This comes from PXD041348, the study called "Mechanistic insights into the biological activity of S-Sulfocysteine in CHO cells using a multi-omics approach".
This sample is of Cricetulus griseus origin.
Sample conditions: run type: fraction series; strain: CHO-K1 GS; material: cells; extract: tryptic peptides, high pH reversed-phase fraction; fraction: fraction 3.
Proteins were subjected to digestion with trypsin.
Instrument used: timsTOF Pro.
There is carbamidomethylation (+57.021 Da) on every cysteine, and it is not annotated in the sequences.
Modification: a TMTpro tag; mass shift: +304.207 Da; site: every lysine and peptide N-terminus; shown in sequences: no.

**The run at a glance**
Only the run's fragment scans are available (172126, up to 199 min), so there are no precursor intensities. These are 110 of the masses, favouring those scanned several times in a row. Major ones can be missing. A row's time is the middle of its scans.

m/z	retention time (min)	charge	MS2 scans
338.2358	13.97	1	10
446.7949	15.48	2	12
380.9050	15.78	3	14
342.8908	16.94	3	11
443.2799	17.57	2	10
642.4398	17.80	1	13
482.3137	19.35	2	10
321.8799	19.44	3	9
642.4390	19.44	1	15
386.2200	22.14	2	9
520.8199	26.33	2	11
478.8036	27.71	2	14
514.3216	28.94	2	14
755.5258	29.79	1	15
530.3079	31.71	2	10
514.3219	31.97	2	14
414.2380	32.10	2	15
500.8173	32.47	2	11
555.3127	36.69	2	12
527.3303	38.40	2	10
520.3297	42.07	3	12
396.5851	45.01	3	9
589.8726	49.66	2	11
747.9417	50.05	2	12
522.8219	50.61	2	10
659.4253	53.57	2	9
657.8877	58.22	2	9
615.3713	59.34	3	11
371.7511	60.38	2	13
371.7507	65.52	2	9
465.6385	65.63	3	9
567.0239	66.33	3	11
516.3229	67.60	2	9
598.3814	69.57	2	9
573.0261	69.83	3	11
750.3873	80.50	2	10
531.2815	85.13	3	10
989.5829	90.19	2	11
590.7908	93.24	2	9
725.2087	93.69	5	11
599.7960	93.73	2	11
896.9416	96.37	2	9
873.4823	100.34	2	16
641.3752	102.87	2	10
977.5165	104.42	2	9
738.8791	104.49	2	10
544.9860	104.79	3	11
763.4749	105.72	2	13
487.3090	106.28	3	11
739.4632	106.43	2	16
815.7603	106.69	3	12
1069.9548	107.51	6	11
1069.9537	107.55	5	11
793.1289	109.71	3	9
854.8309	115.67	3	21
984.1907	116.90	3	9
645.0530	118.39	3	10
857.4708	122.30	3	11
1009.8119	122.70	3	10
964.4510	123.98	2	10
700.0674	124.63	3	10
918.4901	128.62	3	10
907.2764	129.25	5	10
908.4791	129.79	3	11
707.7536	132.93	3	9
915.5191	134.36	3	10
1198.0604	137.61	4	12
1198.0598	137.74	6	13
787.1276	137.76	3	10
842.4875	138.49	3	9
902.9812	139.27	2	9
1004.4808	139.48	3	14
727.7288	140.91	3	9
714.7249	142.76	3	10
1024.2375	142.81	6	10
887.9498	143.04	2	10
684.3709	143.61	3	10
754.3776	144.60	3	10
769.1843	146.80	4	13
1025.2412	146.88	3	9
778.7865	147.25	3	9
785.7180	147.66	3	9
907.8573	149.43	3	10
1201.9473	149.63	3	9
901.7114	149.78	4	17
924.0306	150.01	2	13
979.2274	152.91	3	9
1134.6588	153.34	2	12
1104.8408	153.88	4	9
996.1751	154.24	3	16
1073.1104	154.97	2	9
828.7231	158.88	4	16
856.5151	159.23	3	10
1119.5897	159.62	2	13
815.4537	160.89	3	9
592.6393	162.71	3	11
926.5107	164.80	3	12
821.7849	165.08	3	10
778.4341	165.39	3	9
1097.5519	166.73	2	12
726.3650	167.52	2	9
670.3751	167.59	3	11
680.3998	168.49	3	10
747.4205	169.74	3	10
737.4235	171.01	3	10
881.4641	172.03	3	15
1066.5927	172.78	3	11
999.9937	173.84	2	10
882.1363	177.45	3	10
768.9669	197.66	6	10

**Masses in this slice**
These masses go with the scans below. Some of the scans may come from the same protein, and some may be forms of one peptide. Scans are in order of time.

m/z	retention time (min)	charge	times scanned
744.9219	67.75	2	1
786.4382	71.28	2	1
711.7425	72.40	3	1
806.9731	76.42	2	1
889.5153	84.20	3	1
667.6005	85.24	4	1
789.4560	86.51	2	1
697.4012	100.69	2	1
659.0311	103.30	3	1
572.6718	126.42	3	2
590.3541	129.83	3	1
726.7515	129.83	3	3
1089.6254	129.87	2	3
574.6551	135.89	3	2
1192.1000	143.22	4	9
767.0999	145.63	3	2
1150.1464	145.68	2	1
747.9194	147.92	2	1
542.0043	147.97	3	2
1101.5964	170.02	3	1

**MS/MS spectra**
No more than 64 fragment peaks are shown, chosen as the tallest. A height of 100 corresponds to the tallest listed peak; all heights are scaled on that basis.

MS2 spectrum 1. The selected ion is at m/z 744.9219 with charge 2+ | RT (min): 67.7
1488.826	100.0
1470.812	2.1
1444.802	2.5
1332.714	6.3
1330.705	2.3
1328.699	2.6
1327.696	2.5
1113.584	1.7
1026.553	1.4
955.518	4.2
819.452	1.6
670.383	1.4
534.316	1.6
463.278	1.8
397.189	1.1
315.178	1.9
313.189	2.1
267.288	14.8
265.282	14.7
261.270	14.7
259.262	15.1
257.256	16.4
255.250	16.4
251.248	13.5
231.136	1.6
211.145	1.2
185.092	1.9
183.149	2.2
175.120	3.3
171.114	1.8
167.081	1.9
Candidate sequences:
- ASAPSTPLSPTR (90%)
Fragment assignments: y1 = 175.120; y6 = 670.383; y9 = 955.518; y10 = 1026.553; y11 = 1113.584; b2 = 463.278; b3 = 534.316; b6 = 819.452; prec = 1488.826

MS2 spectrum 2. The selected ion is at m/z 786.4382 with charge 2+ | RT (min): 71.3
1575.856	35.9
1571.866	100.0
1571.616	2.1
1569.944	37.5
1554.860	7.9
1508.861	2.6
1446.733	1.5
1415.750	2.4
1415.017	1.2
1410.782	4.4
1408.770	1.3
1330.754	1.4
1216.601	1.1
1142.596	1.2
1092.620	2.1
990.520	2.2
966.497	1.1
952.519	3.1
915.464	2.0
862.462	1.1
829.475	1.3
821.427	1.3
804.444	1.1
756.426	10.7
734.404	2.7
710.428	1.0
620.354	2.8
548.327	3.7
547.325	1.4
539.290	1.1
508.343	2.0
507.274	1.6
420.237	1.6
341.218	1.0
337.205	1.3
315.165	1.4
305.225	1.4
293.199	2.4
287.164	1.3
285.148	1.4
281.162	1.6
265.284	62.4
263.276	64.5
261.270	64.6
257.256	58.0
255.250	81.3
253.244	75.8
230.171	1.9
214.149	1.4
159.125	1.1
Candidate sequences:
- SDLNGAQMK (45%)
- other (55%)
Fragment assignments: y3 = 710.428; y6 = 952.519; b2 = 507.274; b3 = 620.354; b4 = 734.404; b6 = 862.462; b7 = 990.520; prec = 1571.866

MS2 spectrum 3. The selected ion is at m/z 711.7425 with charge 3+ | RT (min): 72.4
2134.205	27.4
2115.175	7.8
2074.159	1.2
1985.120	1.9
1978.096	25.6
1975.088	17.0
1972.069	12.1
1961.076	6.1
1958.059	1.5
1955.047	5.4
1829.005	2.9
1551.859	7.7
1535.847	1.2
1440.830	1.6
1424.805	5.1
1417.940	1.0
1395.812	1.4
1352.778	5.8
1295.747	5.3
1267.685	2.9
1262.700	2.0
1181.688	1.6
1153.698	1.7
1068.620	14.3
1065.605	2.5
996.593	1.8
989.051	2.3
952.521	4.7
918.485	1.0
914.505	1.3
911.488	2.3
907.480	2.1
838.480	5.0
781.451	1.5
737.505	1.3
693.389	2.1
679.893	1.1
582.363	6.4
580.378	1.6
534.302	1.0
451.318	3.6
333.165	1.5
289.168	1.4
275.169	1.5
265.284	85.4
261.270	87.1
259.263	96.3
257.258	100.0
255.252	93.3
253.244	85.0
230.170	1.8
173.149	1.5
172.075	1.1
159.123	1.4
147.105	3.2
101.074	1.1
Candidate sequences:
- KESDLNGAQMK (90%)
Fragment assignments: y1 = 451.318; y2 = 582.363; y4 = 781.451; y5 = 838.480; y6 = 952.521; y7 = 1065.605; y9 = 1267.685; b1 = 737.505; b4 = 1068.620; b5 = 1181.688; b6 = 1295.747; b7 = 1352.778; b9 = 1551.859; y3-NH3 = 693.389

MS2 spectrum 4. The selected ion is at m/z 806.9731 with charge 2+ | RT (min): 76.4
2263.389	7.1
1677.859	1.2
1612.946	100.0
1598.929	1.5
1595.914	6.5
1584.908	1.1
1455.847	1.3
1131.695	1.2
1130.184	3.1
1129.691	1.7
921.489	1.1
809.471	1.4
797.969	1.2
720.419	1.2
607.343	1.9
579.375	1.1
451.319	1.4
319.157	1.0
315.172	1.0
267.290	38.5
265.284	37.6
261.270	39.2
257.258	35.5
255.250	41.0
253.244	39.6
Candidate sequences:
- SSQLSNLQK (70%)
- other (30%)
Fragment assignments: y1 = 451.319; y2 = 579.375; b3 = 607.343; b4 = 720.419; b6 = 921.489; prec-H2O++ = 797.969; prec = 1612.946

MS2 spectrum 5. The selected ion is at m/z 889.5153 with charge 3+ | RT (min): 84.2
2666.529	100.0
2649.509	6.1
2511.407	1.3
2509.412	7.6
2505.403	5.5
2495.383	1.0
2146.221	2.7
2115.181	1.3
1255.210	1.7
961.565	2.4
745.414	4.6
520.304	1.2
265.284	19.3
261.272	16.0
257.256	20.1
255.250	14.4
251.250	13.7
Candidate sequences:
- GSAPQPQLLNNKEETK (60%)
- other (40%)
Fragment assignments: y11++ = 961.565; b3 = 520.304; b5 = 745.414; b14 = 2115.181; prec = 2666.529

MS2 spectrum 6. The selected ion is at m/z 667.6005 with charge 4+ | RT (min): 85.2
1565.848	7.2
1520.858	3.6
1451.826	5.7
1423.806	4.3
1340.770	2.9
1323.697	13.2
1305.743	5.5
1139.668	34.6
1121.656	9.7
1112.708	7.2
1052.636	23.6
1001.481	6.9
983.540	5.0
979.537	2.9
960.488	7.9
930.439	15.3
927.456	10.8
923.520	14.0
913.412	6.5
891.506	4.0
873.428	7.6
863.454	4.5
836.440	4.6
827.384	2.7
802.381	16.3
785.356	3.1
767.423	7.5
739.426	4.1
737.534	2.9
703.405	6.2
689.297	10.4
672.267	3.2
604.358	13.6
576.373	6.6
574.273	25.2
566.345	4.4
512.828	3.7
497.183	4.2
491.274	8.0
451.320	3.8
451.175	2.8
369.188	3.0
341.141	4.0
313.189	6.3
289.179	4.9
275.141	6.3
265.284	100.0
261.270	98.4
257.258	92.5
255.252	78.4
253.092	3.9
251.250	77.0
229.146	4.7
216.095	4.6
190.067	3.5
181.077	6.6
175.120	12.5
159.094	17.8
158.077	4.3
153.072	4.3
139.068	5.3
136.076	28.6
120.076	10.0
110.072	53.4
Candidate sequences:
- KWESPSQNTAQLDHFDR (99%)
Fragment assignments: y1 = 175.120; y4 = 574.273; y5 = 689.297; y6 = 802.381; y7 = 930.439; y8 = 1001.481; b3 = 1052.636; b4 = 1139.668; b7 = 1451.826; b8 = 1565.848; y5-NH3 = 672.267; y6-NH3 = 785.356; y7-NH3 = 913.412; b4-H2O = 1121.656; b6-H2O = 1305.743; internal AQL = 313.189; imm(H) = 110.072; imm(W) = 159.094
Probable second peptide in the scan: GELYCLPCHDK, charge 3, m/z 667.35; its peaks: y1 = 451.320; b2 = 491.274; y2 = 566.345; b3 = 604.358; y3 = 703.405; b4 = 767.423; b5 = 927.456; y5 = 960.488

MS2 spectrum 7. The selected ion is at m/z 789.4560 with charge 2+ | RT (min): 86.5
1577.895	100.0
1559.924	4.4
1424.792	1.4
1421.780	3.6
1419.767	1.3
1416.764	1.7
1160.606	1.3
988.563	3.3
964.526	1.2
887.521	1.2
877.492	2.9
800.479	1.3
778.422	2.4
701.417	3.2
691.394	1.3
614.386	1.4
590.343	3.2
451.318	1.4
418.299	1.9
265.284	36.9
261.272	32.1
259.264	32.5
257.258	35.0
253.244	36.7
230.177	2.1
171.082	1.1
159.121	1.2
Candidate sequences:
- IGDTSVSYK (90%)
Fragment assignments: y1 = 451.318; y2 = 614.386; y3 = 701.417; y4 = 800.479; y5 = 887.521; y6 = 988.563; y8 = 1160.606; b1 = 418.299; b3 = 590.343; b4 = 691.394; b5 = 778.422; b6 = 877.492; b7 = 964.526; prec = 1577.895

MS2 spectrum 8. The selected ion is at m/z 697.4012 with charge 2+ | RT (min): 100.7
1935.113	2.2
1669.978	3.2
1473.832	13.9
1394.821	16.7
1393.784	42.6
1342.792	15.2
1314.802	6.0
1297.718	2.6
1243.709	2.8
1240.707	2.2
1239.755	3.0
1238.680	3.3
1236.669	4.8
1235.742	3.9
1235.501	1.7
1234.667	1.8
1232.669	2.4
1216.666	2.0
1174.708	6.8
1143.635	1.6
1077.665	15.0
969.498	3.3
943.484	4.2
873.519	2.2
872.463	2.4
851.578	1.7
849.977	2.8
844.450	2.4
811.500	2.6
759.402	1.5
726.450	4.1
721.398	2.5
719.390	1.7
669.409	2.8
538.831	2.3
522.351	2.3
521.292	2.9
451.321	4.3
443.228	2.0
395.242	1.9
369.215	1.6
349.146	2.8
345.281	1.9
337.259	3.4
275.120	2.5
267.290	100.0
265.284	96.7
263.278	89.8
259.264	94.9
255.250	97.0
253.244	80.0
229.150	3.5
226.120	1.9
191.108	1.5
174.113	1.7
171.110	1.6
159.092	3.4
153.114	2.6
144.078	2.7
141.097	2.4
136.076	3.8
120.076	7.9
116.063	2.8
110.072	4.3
Candidate sequences:
- TDFGFAK (55%)
- other (45%)
Fragment assignments: y1 = 451.321; y4 = 726.450; y5 = 873.519; b2 = 521.292; b6 = 943.484

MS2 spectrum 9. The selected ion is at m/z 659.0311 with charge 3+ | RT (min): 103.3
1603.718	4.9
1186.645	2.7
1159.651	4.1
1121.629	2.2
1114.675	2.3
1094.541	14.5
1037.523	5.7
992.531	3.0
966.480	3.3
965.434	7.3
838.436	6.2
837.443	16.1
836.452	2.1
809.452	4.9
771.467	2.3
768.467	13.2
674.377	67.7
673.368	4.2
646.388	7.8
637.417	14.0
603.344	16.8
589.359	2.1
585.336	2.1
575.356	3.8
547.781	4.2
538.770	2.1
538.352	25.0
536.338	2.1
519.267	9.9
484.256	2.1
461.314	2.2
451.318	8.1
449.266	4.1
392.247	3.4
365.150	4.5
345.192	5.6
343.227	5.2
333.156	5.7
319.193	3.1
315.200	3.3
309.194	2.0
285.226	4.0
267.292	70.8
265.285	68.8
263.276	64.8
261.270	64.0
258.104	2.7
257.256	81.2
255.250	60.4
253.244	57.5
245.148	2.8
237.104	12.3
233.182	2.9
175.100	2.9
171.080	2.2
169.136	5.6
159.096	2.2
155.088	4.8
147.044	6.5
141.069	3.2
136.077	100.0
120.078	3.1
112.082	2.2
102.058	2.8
Candidate sequences:
- SGPGAYEAGIMVSK (99%)
Fragment assignments: y1 = 451.318; y2 = 538.352; y3 = 637.417; y4 = 768.467; b1 = 392.247; b2 = 449.266; b4 = 603.344; b5 = 674.377; b6 = 837.443; b7 = 966.480; b8 = 1037.523; b9 = 1094.541; y8-NH3 = 1121.629; b4-H2O = 585.336; a5 = 646.388; a6 = 809.452; imm(Y) = 136.077

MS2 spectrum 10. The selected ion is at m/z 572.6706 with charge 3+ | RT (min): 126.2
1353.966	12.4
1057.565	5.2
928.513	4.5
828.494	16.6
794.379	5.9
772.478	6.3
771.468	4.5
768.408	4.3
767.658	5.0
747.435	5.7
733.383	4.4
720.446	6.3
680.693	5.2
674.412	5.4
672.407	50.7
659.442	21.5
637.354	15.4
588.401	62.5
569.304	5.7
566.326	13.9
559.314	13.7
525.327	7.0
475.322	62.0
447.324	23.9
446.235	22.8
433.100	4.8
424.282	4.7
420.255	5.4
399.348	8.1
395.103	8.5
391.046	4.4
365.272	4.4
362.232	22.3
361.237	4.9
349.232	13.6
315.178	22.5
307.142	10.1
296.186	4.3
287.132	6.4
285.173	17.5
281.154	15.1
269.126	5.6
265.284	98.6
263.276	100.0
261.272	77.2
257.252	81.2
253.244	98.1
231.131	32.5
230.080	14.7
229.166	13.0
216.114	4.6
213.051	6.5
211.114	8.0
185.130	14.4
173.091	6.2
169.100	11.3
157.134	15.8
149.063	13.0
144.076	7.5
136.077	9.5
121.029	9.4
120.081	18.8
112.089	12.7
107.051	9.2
Candidate sequences:
- GILANDGVLLAAER (99%)
Fragment assignments: y4 = 446.235; y5 = 559.314; y6 = 672.407; y7 = 771.468; y8 = 828.494; y10 = 1057.565; b1 = 362.232; b2 = 475.322; b3 = 588.401; b4 = 659.442; y2-NH3 = 287.132; b7-NH3 = 928.513; a2 = 447.324

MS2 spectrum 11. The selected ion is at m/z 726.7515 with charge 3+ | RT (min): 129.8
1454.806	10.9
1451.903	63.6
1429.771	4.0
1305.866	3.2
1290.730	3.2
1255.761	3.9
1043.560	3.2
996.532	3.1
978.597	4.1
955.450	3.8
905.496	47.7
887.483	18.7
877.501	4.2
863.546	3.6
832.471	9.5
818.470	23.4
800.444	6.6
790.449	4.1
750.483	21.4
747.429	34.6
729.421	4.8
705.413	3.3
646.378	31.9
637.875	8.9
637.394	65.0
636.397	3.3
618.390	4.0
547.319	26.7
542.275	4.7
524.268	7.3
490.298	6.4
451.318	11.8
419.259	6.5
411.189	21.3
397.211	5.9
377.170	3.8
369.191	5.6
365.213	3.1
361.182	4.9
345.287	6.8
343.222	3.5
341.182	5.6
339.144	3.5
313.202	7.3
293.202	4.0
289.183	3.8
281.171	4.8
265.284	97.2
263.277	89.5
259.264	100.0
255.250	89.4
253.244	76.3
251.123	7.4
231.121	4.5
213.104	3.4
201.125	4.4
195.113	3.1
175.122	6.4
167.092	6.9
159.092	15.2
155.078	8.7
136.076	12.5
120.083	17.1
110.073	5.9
Candidate sequences:
- NAGVTASPPTDLIWK (99%)
Fragment assignments: y1 = 451.318; y2 = 637.394; y3 = 750.483; y5 = 978.597; b1 = 419.259; b2 = 490.298; b3 = 547.319; b4 = 646.378; b5 = 747.429; b6 = 818.470; b7 = 905.496; y8-H2O = 1255.761; b5-H2O = 729.421; b6-H2O = 800.444; b7-H2O = 887.483; a4 = 618.390; a7 = 877.501; internal PPTD = 411.189; internal PPTDL = 524.268; imm(W) = 159.092

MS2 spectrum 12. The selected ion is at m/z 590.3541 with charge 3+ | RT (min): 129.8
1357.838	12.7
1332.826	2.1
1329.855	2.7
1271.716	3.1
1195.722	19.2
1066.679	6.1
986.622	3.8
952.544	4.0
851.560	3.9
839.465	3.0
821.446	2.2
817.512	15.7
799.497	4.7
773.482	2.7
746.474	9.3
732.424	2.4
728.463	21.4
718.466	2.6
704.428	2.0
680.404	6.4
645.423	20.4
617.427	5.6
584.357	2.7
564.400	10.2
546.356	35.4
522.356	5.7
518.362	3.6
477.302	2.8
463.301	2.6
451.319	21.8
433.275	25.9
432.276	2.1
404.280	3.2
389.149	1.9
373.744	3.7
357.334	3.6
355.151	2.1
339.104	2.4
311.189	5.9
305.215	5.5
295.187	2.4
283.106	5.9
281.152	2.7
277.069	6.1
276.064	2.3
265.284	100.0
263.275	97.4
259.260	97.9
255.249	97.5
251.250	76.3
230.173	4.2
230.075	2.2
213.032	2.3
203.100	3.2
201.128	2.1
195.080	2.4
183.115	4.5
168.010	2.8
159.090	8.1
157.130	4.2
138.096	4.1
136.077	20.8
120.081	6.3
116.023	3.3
Candidate sequences:
- QLVTALCDIK (99%)
Fragment assignments: y1 = 451.319; y2 = 564.400; y4 = 839.465; y5 = 952.544; b1 = 433.275; b2 = 546.356; b3 = 645.423; b4 = 746.474; b5 = 817.512; y4-H2O = 821.446; b4-H2O = 728.463; b5-H2O = 799.497; a2 = 518.362; a3 = 617.427; prec-H2O+++ = 584.357; internal LCD = 389.149; tag ion = 305.215

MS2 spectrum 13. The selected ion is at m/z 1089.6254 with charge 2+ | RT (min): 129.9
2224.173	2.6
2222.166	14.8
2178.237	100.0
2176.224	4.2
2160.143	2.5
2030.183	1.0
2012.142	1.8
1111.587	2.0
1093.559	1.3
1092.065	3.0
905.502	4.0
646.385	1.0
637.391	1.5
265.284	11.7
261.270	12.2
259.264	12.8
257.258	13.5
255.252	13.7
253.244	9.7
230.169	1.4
Same neutral mass as scan 11, in a different charge state and at about the same time. Shared peaks include scan 11's b4, b7 and y2.
Candidate sequences:
- NAGVTASPPTDLIWK (60%)
- other (40%)
Fragment assignments: y2 = 637.391; b4 = 646.385; b7 = 905.502; prec = 2178.237

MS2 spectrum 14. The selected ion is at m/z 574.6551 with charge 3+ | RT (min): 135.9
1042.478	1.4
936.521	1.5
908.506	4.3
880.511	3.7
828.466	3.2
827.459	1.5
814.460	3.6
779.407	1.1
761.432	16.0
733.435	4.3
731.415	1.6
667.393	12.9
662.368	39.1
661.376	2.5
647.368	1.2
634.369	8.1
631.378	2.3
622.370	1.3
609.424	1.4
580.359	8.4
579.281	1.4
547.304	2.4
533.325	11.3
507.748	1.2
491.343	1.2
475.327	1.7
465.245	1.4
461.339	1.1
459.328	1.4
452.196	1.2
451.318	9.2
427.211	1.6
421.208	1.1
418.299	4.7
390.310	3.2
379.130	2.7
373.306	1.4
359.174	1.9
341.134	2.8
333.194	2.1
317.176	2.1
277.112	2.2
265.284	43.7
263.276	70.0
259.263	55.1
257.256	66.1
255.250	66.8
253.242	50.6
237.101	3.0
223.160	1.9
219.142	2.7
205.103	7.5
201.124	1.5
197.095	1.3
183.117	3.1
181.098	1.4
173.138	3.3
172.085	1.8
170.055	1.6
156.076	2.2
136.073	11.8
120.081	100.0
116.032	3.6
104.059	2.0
Candidate sequences:
- LDEVFFSEK (99%)
Fragment assignments: y1 = 451.318; y2 = 580.359; y3 = 667.393; y4 = 814.460; b1 = 418.299; b2 = 533.325; b3 = 662.368; b4 = 761.432; b5 = 908.506; a3 = 634.369; a4 = 733.435; a5 = 880.511; imm(F) = 120.081

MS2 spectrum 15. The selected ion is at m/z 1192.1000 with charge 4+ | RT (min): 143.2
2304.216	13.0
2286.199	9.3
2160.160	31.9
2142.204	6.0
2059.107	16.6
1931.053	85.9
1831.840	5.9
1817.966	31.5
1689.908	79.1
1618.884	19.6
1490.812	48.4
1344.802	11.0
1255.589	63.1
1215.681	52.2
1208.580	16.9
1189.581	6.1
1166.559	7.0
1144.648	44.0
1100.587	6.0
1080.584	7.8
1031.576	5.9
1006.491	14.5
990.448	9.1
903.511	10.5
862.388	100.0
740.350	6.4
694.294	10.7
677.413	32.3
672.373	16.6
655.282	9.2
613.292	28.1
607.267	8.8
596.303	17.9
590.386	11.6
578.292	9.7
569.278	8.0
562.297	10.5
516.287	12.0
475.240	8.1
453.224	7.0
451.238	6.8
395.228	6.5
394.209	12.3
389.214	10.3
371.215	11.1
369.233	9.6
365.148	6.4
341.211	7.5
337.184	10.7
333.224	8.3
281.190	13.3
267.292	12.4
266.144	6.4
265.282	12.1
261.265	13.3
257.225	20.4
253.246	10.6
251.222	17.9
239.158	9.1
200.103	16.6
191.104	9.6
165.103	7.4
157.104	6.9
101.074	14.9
Candidate sequences: not identified

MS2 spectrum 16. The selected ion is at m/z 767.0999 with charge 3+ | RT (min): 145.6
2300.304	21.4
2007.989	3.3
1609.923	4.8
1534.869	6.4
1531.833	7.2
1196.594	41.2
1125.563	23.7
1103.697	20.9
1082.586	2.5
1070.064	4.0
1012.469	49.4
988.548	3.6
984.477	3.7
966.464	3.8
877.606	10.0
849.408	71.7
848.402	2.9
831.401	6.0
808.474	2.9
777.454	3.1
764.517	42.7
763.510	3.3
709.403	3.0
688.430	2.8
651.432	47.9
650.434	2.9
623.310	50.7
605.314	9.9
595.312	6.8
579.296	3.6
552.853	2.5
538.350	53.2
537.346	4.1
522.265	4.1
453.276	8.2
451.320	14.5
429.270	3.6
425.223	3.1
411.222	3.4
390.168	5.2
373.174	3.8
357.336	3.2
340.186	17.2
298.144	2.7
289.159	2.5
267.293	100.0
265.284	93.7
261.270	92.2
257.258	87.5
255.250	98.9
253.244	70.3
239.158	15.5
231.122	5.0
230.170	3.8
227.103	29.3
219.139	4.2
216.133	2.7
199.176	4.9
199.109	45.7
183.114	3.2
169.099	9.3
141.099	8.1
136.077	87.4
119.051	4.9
Candidate sequences:
- CGTPEYLAPEIILSK (99%)
Fragment assignments: y1 = 451.320; y2 = 538.350; y3 = 651.432; y4 = 764.517; y5 = 877.606; y7 = 1103.697; b2 = 522.265; b3 = 623.310; b5 = 849.408; b6 = 1012.469; b7 = 1125.563; b8 = 1196.594; b5-H2O = 831.401; a3 = 595.312; a6 = 984.477; internal PEI = 340.186; internal PEY = 390.168; internal LAPE = 411.222; imm(Y) = 136.077

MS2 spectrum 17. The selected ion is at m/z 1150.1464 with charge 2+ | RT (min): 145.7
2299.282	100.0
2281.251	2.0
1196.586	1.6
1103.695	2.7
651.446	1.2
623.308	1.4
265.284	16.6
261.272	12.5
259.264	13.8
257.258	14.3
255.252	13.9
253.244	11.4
The same neutral mass as scan 16, at another charge and at about the same time. Shared peaks include that scan's b3, b8, y3 and y7.
Candidate sequences:
- CGTPEYLAPEIILSK (60%)
- other (40%)
Fragment assignments: y3 = 651.446; y7 = 1103.695; b3 = 623.308; b8 = 1196.586; prec = 2299.282

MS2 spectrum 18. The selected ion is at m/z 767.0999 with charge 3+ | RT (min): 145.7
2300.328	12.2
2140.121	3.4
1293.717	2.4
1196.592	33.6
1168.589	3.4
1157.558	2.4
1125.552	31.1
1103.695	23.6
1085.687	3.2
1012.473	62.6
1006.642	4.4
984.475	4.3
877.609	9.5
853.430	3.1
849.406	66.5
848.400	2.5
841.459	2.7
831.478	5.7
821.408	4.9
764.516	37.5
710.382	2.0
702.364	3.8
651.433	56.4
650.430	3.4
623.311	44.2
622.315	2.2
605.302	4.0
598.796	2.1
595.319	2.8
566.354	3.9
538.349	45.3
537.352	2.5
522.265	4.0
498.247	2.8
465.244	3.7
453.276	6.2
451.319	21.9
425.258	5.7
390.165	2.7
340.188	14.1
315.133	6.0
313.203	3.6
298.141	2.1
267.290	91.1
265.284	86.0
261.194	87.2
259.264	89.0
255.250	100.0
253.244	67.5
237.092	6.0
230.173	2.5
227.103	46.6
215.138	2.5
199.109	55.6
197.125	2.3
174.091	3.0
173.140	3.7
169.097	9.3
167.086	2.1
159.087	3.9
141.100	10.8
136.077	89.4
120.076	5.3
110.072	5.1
The same precursor as scan 16 and at about the same time. Recurring here: scan 16's b7, b8, y1, y2, y3, y4, y5 and y7.
Candidate sequences:
- CGTPEYLAPEIILSK (99%)
Fragment assignments: y1 = 451.319; y2 = 538.349; y3 = 651.433; y4 = 764.516; y5 = 877.609; y6 = 1006.642; y7 = 1103.695; b1 = 465.244; b2 = 522.265; b3 = 623.311; b5 = 849.406; b6 = 1012.473; b7 = 1125.552; b8 = 1196.592; y7-H2O = 1085.687; b3-H2O = 605.302; a3 = 595.319; a5 = 821.408; a6 = 984.475; a8 = 1168.589; internal AP-CO = 141.100; internal AP = 169.097; internal TP = 199.109; internal PE = 227.103; internal APE = 298.141; internal PEI = 340.188; internal PEY = 390.165; internal PEIIL = 566.354; imm(Y) = 136.077

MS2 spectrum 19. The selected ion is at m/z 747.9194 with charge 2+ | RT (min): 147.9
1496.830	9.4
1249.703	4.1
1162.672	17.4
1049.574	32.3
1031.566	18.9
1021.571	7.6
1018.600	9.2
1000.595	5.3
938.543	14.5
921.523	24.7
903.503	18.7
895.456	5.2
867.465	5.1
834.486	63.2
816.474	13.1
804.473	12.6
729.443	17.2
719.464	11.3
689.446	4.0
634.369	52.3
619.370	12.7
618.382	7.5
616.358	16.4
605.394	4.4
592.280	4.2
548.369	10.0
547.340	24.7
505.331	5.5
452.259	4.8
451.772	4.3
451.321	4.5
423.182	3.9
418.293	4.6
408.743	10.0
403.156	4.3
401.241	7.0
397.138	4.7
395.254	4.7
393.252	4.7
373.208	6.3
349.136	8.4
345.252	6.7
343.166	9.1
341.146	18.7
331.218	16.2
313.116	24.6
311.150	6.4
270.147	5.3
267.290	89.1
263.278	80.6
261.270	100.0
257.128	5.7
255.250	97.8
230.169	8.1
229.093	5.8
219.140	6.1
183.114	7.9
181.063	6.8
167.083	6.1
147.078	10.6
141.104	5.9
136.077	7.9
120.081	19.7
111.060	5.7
Candidate sequences:
- IESLSSQLSNL (99%)
Fragment assignments: b1 = 418.293; b2 = 547.340; b3 = 634.369; b5 = 834.486; b6 = 921.523; b7 = 1049.574; b8 = 1162.672; b9 = 1249.703; b3-H2O = 616.358; b4-H2O = 729.443; b5-H2O = 816.474; b6-H2O = 903.503; b7-H2O = 1031.566

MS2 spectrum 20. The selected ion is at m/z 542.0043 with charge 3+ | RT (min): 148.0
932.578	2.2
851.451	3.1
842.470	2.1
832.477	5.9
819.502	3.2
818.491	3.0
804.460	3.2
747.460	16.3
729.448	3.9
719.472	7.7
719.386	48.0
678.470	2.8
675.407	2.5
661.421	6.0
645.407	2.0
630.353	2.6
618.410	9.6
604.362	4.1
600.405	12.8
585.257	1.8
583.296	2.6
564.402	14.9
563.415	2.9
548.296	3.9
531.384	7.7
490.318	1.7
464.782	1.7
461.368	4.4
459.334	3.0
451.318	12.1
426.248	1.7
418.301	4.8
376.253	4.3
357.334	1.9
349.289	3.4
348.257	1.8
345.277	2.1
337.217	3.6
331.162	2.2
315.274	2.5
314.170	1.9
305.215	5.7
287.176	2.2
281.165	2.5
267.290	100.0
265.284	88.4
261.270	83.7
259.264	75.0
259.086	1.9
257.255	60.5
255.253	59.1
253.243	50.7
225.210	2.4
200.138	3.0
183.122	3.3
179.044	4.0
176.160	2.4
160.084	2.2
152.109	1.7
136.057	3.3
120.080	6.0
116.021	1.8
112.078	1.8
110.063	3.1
Candidate sequences:
- LLSEALELK (90%)
- ALDDILNLK selected as M+1 (5%)
Fragment assignments for the first candidate: y1 = 451.318; y2 = 564.402; b1 = 418.301; b2 = 531.384; b3 = 618.410; b4 = 747.460; b5 = 818.491; b3-H2O = 600.405; b4-H2O = 729.448; tag ion = 305.215

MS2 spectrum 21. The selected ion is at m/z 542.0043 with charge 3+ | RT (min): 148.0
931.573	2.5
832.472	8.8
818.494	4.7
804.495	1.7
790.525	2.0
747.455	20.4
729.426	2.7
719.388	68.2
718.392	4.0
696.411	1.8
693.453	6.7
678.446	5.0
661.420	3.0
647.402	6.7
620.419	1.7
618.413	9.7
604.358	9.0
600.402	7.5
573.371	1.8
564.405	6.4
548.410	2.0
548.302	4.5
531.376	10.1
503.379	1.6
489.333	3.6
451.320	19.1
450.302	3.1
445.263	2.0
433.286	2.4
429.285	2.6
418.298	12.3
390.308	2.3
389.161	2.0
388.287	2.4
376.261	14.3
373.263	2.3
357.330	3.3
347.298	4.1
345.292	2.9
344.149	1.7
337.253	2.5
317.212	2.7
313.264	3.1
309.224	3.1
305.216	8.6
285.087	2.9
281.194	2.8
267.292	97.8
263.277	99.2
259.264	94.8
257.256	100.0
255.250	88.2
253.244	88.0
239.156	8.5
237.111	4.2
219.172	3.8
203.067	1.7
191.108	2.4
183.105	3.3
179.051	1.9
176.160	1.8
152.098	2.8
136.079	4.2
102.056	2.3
Same precursor as scan 20 and at about the same time. The peaks in common include scan 20's b1, b2, b3, b4, b5, y1 and y2.
Candidate sequences:
- LLSEALELK (90%)
Fragment assignments: y1 = 451.320; y2 = 564.405; y3 = 693.453; b1 = 418.298; b2 = 531.376; b3 = 618.413; b4 = 747.455; b5 = 818.494; b6 = 931.573; b3-H2O = 600.402; a1 = 390.308; imm(E) = 102.056; tag ion = 305.216

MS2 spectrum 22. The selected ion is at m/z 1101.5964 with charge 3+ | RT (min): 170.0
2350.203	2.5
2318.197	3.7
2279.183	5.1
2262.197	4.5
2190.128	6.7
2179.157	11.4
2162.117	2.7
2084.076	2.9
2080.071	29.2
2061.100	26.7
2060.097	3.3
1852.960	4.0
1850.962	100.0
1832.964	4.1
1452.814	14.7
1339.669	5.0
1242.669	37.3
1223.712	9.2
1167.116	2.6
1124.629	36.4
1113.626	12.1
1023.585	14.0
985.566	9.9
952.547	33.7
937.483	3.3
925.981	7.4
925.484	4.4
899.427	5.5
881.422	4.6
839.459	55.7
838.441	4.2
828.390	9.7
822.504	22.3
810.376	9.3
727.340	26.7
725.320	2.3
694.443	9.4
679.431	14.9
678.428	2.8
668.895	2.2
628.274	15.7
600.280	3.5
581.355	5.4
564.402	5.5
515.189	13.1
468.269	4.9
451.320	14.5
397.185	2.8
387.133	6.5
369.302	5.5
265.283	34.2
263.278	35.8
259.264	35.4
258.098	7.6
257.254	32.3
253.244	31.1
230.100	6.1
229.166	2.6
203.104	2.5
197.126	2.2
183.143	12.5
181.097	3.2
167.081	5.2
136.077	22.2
Compared with scan 12, the neutral mass is about 1533.73 Da heavier. Recurring here: scan 12's y1, y2, y4 and y5. Moved by the same mass: that scan's b2 to 2080.071 (b14 here), b3 to 2179.157 (b15 here).
Candidate sequences:
- YLLQYQEPIPCEQLVTALCDIK (99%)
Fragment assignments: y1 = 451.320; y2 = 564.402; y3 = 679.431; y4 = 839.459; y5 = 952.547; y6 = 1023.585; y7 = 1124.629; y8 = 1223.712; y9++ = 668.895; y13 = 1850.962; y13++ = 925.981; y15 = 2061.100; y16 = 2190.128; y17 = 2318.197; b2 = 581.355; b3 = 694.443; b4 = 822.504; b5 = 985.566; b6 = 1113.626; b7 = 1242.669; b9 = 1452.814; b14 = 2080.071; b15 = 2179.157; y13-H2O = 1832.964; b15-NH3 = 2162.117; b16-H2O = 2262.197; internal PCE = 387.133; internal PCEQ = 515.189; internal PCEQL = 628.274; internal PCEQLV = 727.340; imm(Y) = 136.077

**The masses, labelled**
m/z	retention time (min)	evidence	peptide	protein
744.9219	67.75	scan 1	ASAPSTPLSPTR	Lmnb1
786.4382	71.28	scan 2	SDLNGAQMK (only a guess)	Lmnb1, if the peptide is right
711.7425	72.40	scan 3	KESDLNGAQMK	Lmnb1
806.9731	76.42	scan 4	SSQLSNLQK (uncertain)	Lmnb1, if the peptide is right
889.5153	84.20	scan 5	GSAPQPQLLNNKEETK (uncertain)	Lars2, if the peptide is right
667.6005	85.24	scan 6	KWESPSQNTAQLDHFDR	PRKACA
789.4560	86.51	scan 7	IGDTSVSYK	Lmnb1
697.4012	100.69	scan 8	TDFGFAK (uncertain)	PRKACA (or a close relative), if the peptide is right
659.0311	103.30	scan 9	SGPGAYEAGIMVSK	Cacna2d1
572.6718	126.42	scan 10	GILANDGVLLAAER	Psma4
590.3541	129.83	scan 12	QLVTALCDIK	Psma4
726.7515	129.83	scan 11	NAGVTASPPTDLIWK	Lmnb1
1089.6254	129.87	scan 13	NAGVTASPPTDLIWK (uncertain)	Lmnb1, if the peptide is right
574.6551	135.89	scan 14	LDEVFFSEK	Psma4
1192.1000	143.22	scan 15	not assigned	-
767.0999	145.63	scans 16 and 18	CGTPEYLAPEIILSK	PRKACA (or a close relative)
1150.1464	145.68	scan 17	CGTPEYLAPEIILSK (uncertain)	PRKACA (or a close relative), if the peptide is right
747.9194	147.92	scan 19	IESLSSQLSNL	Lmnb1
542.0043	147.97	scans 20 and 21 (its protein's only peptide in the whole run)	LLSEALELK	Tceanc2 (rests on one peptide)
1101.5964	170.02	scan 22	YLLQYQEPIPCEQLVTALCDIK	Psma4

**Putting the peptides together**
- Scans 1, 3, 7, 11 and 19: 5 peptides of Lamin-B1 (Lmnb1, A0A8C2QNY5). These scans cover residues 15-26, 124-134, 300-310, 475-483 and 502-516 of its 587 residues. Scans 2, 4 and 13 may belong here too.
- Scans 6, 16 and 18: 2 peptides of cAMP-dependent protein kinase catalytic subunit alpha (PRKACA, P25321). These scans cover residues 30-46 and 200-214 of its 351 residues. 1 of the peptides could also come from a close relative. Scans 8 and 17 may belong here too.
- Scans 10, 12, 14 and 22: 4 peptides of Proteasome subunit alpha type (Psma4, G3H0C2). These scans cover residues 36-49, 56-64 and 97-118 of its 261 residues.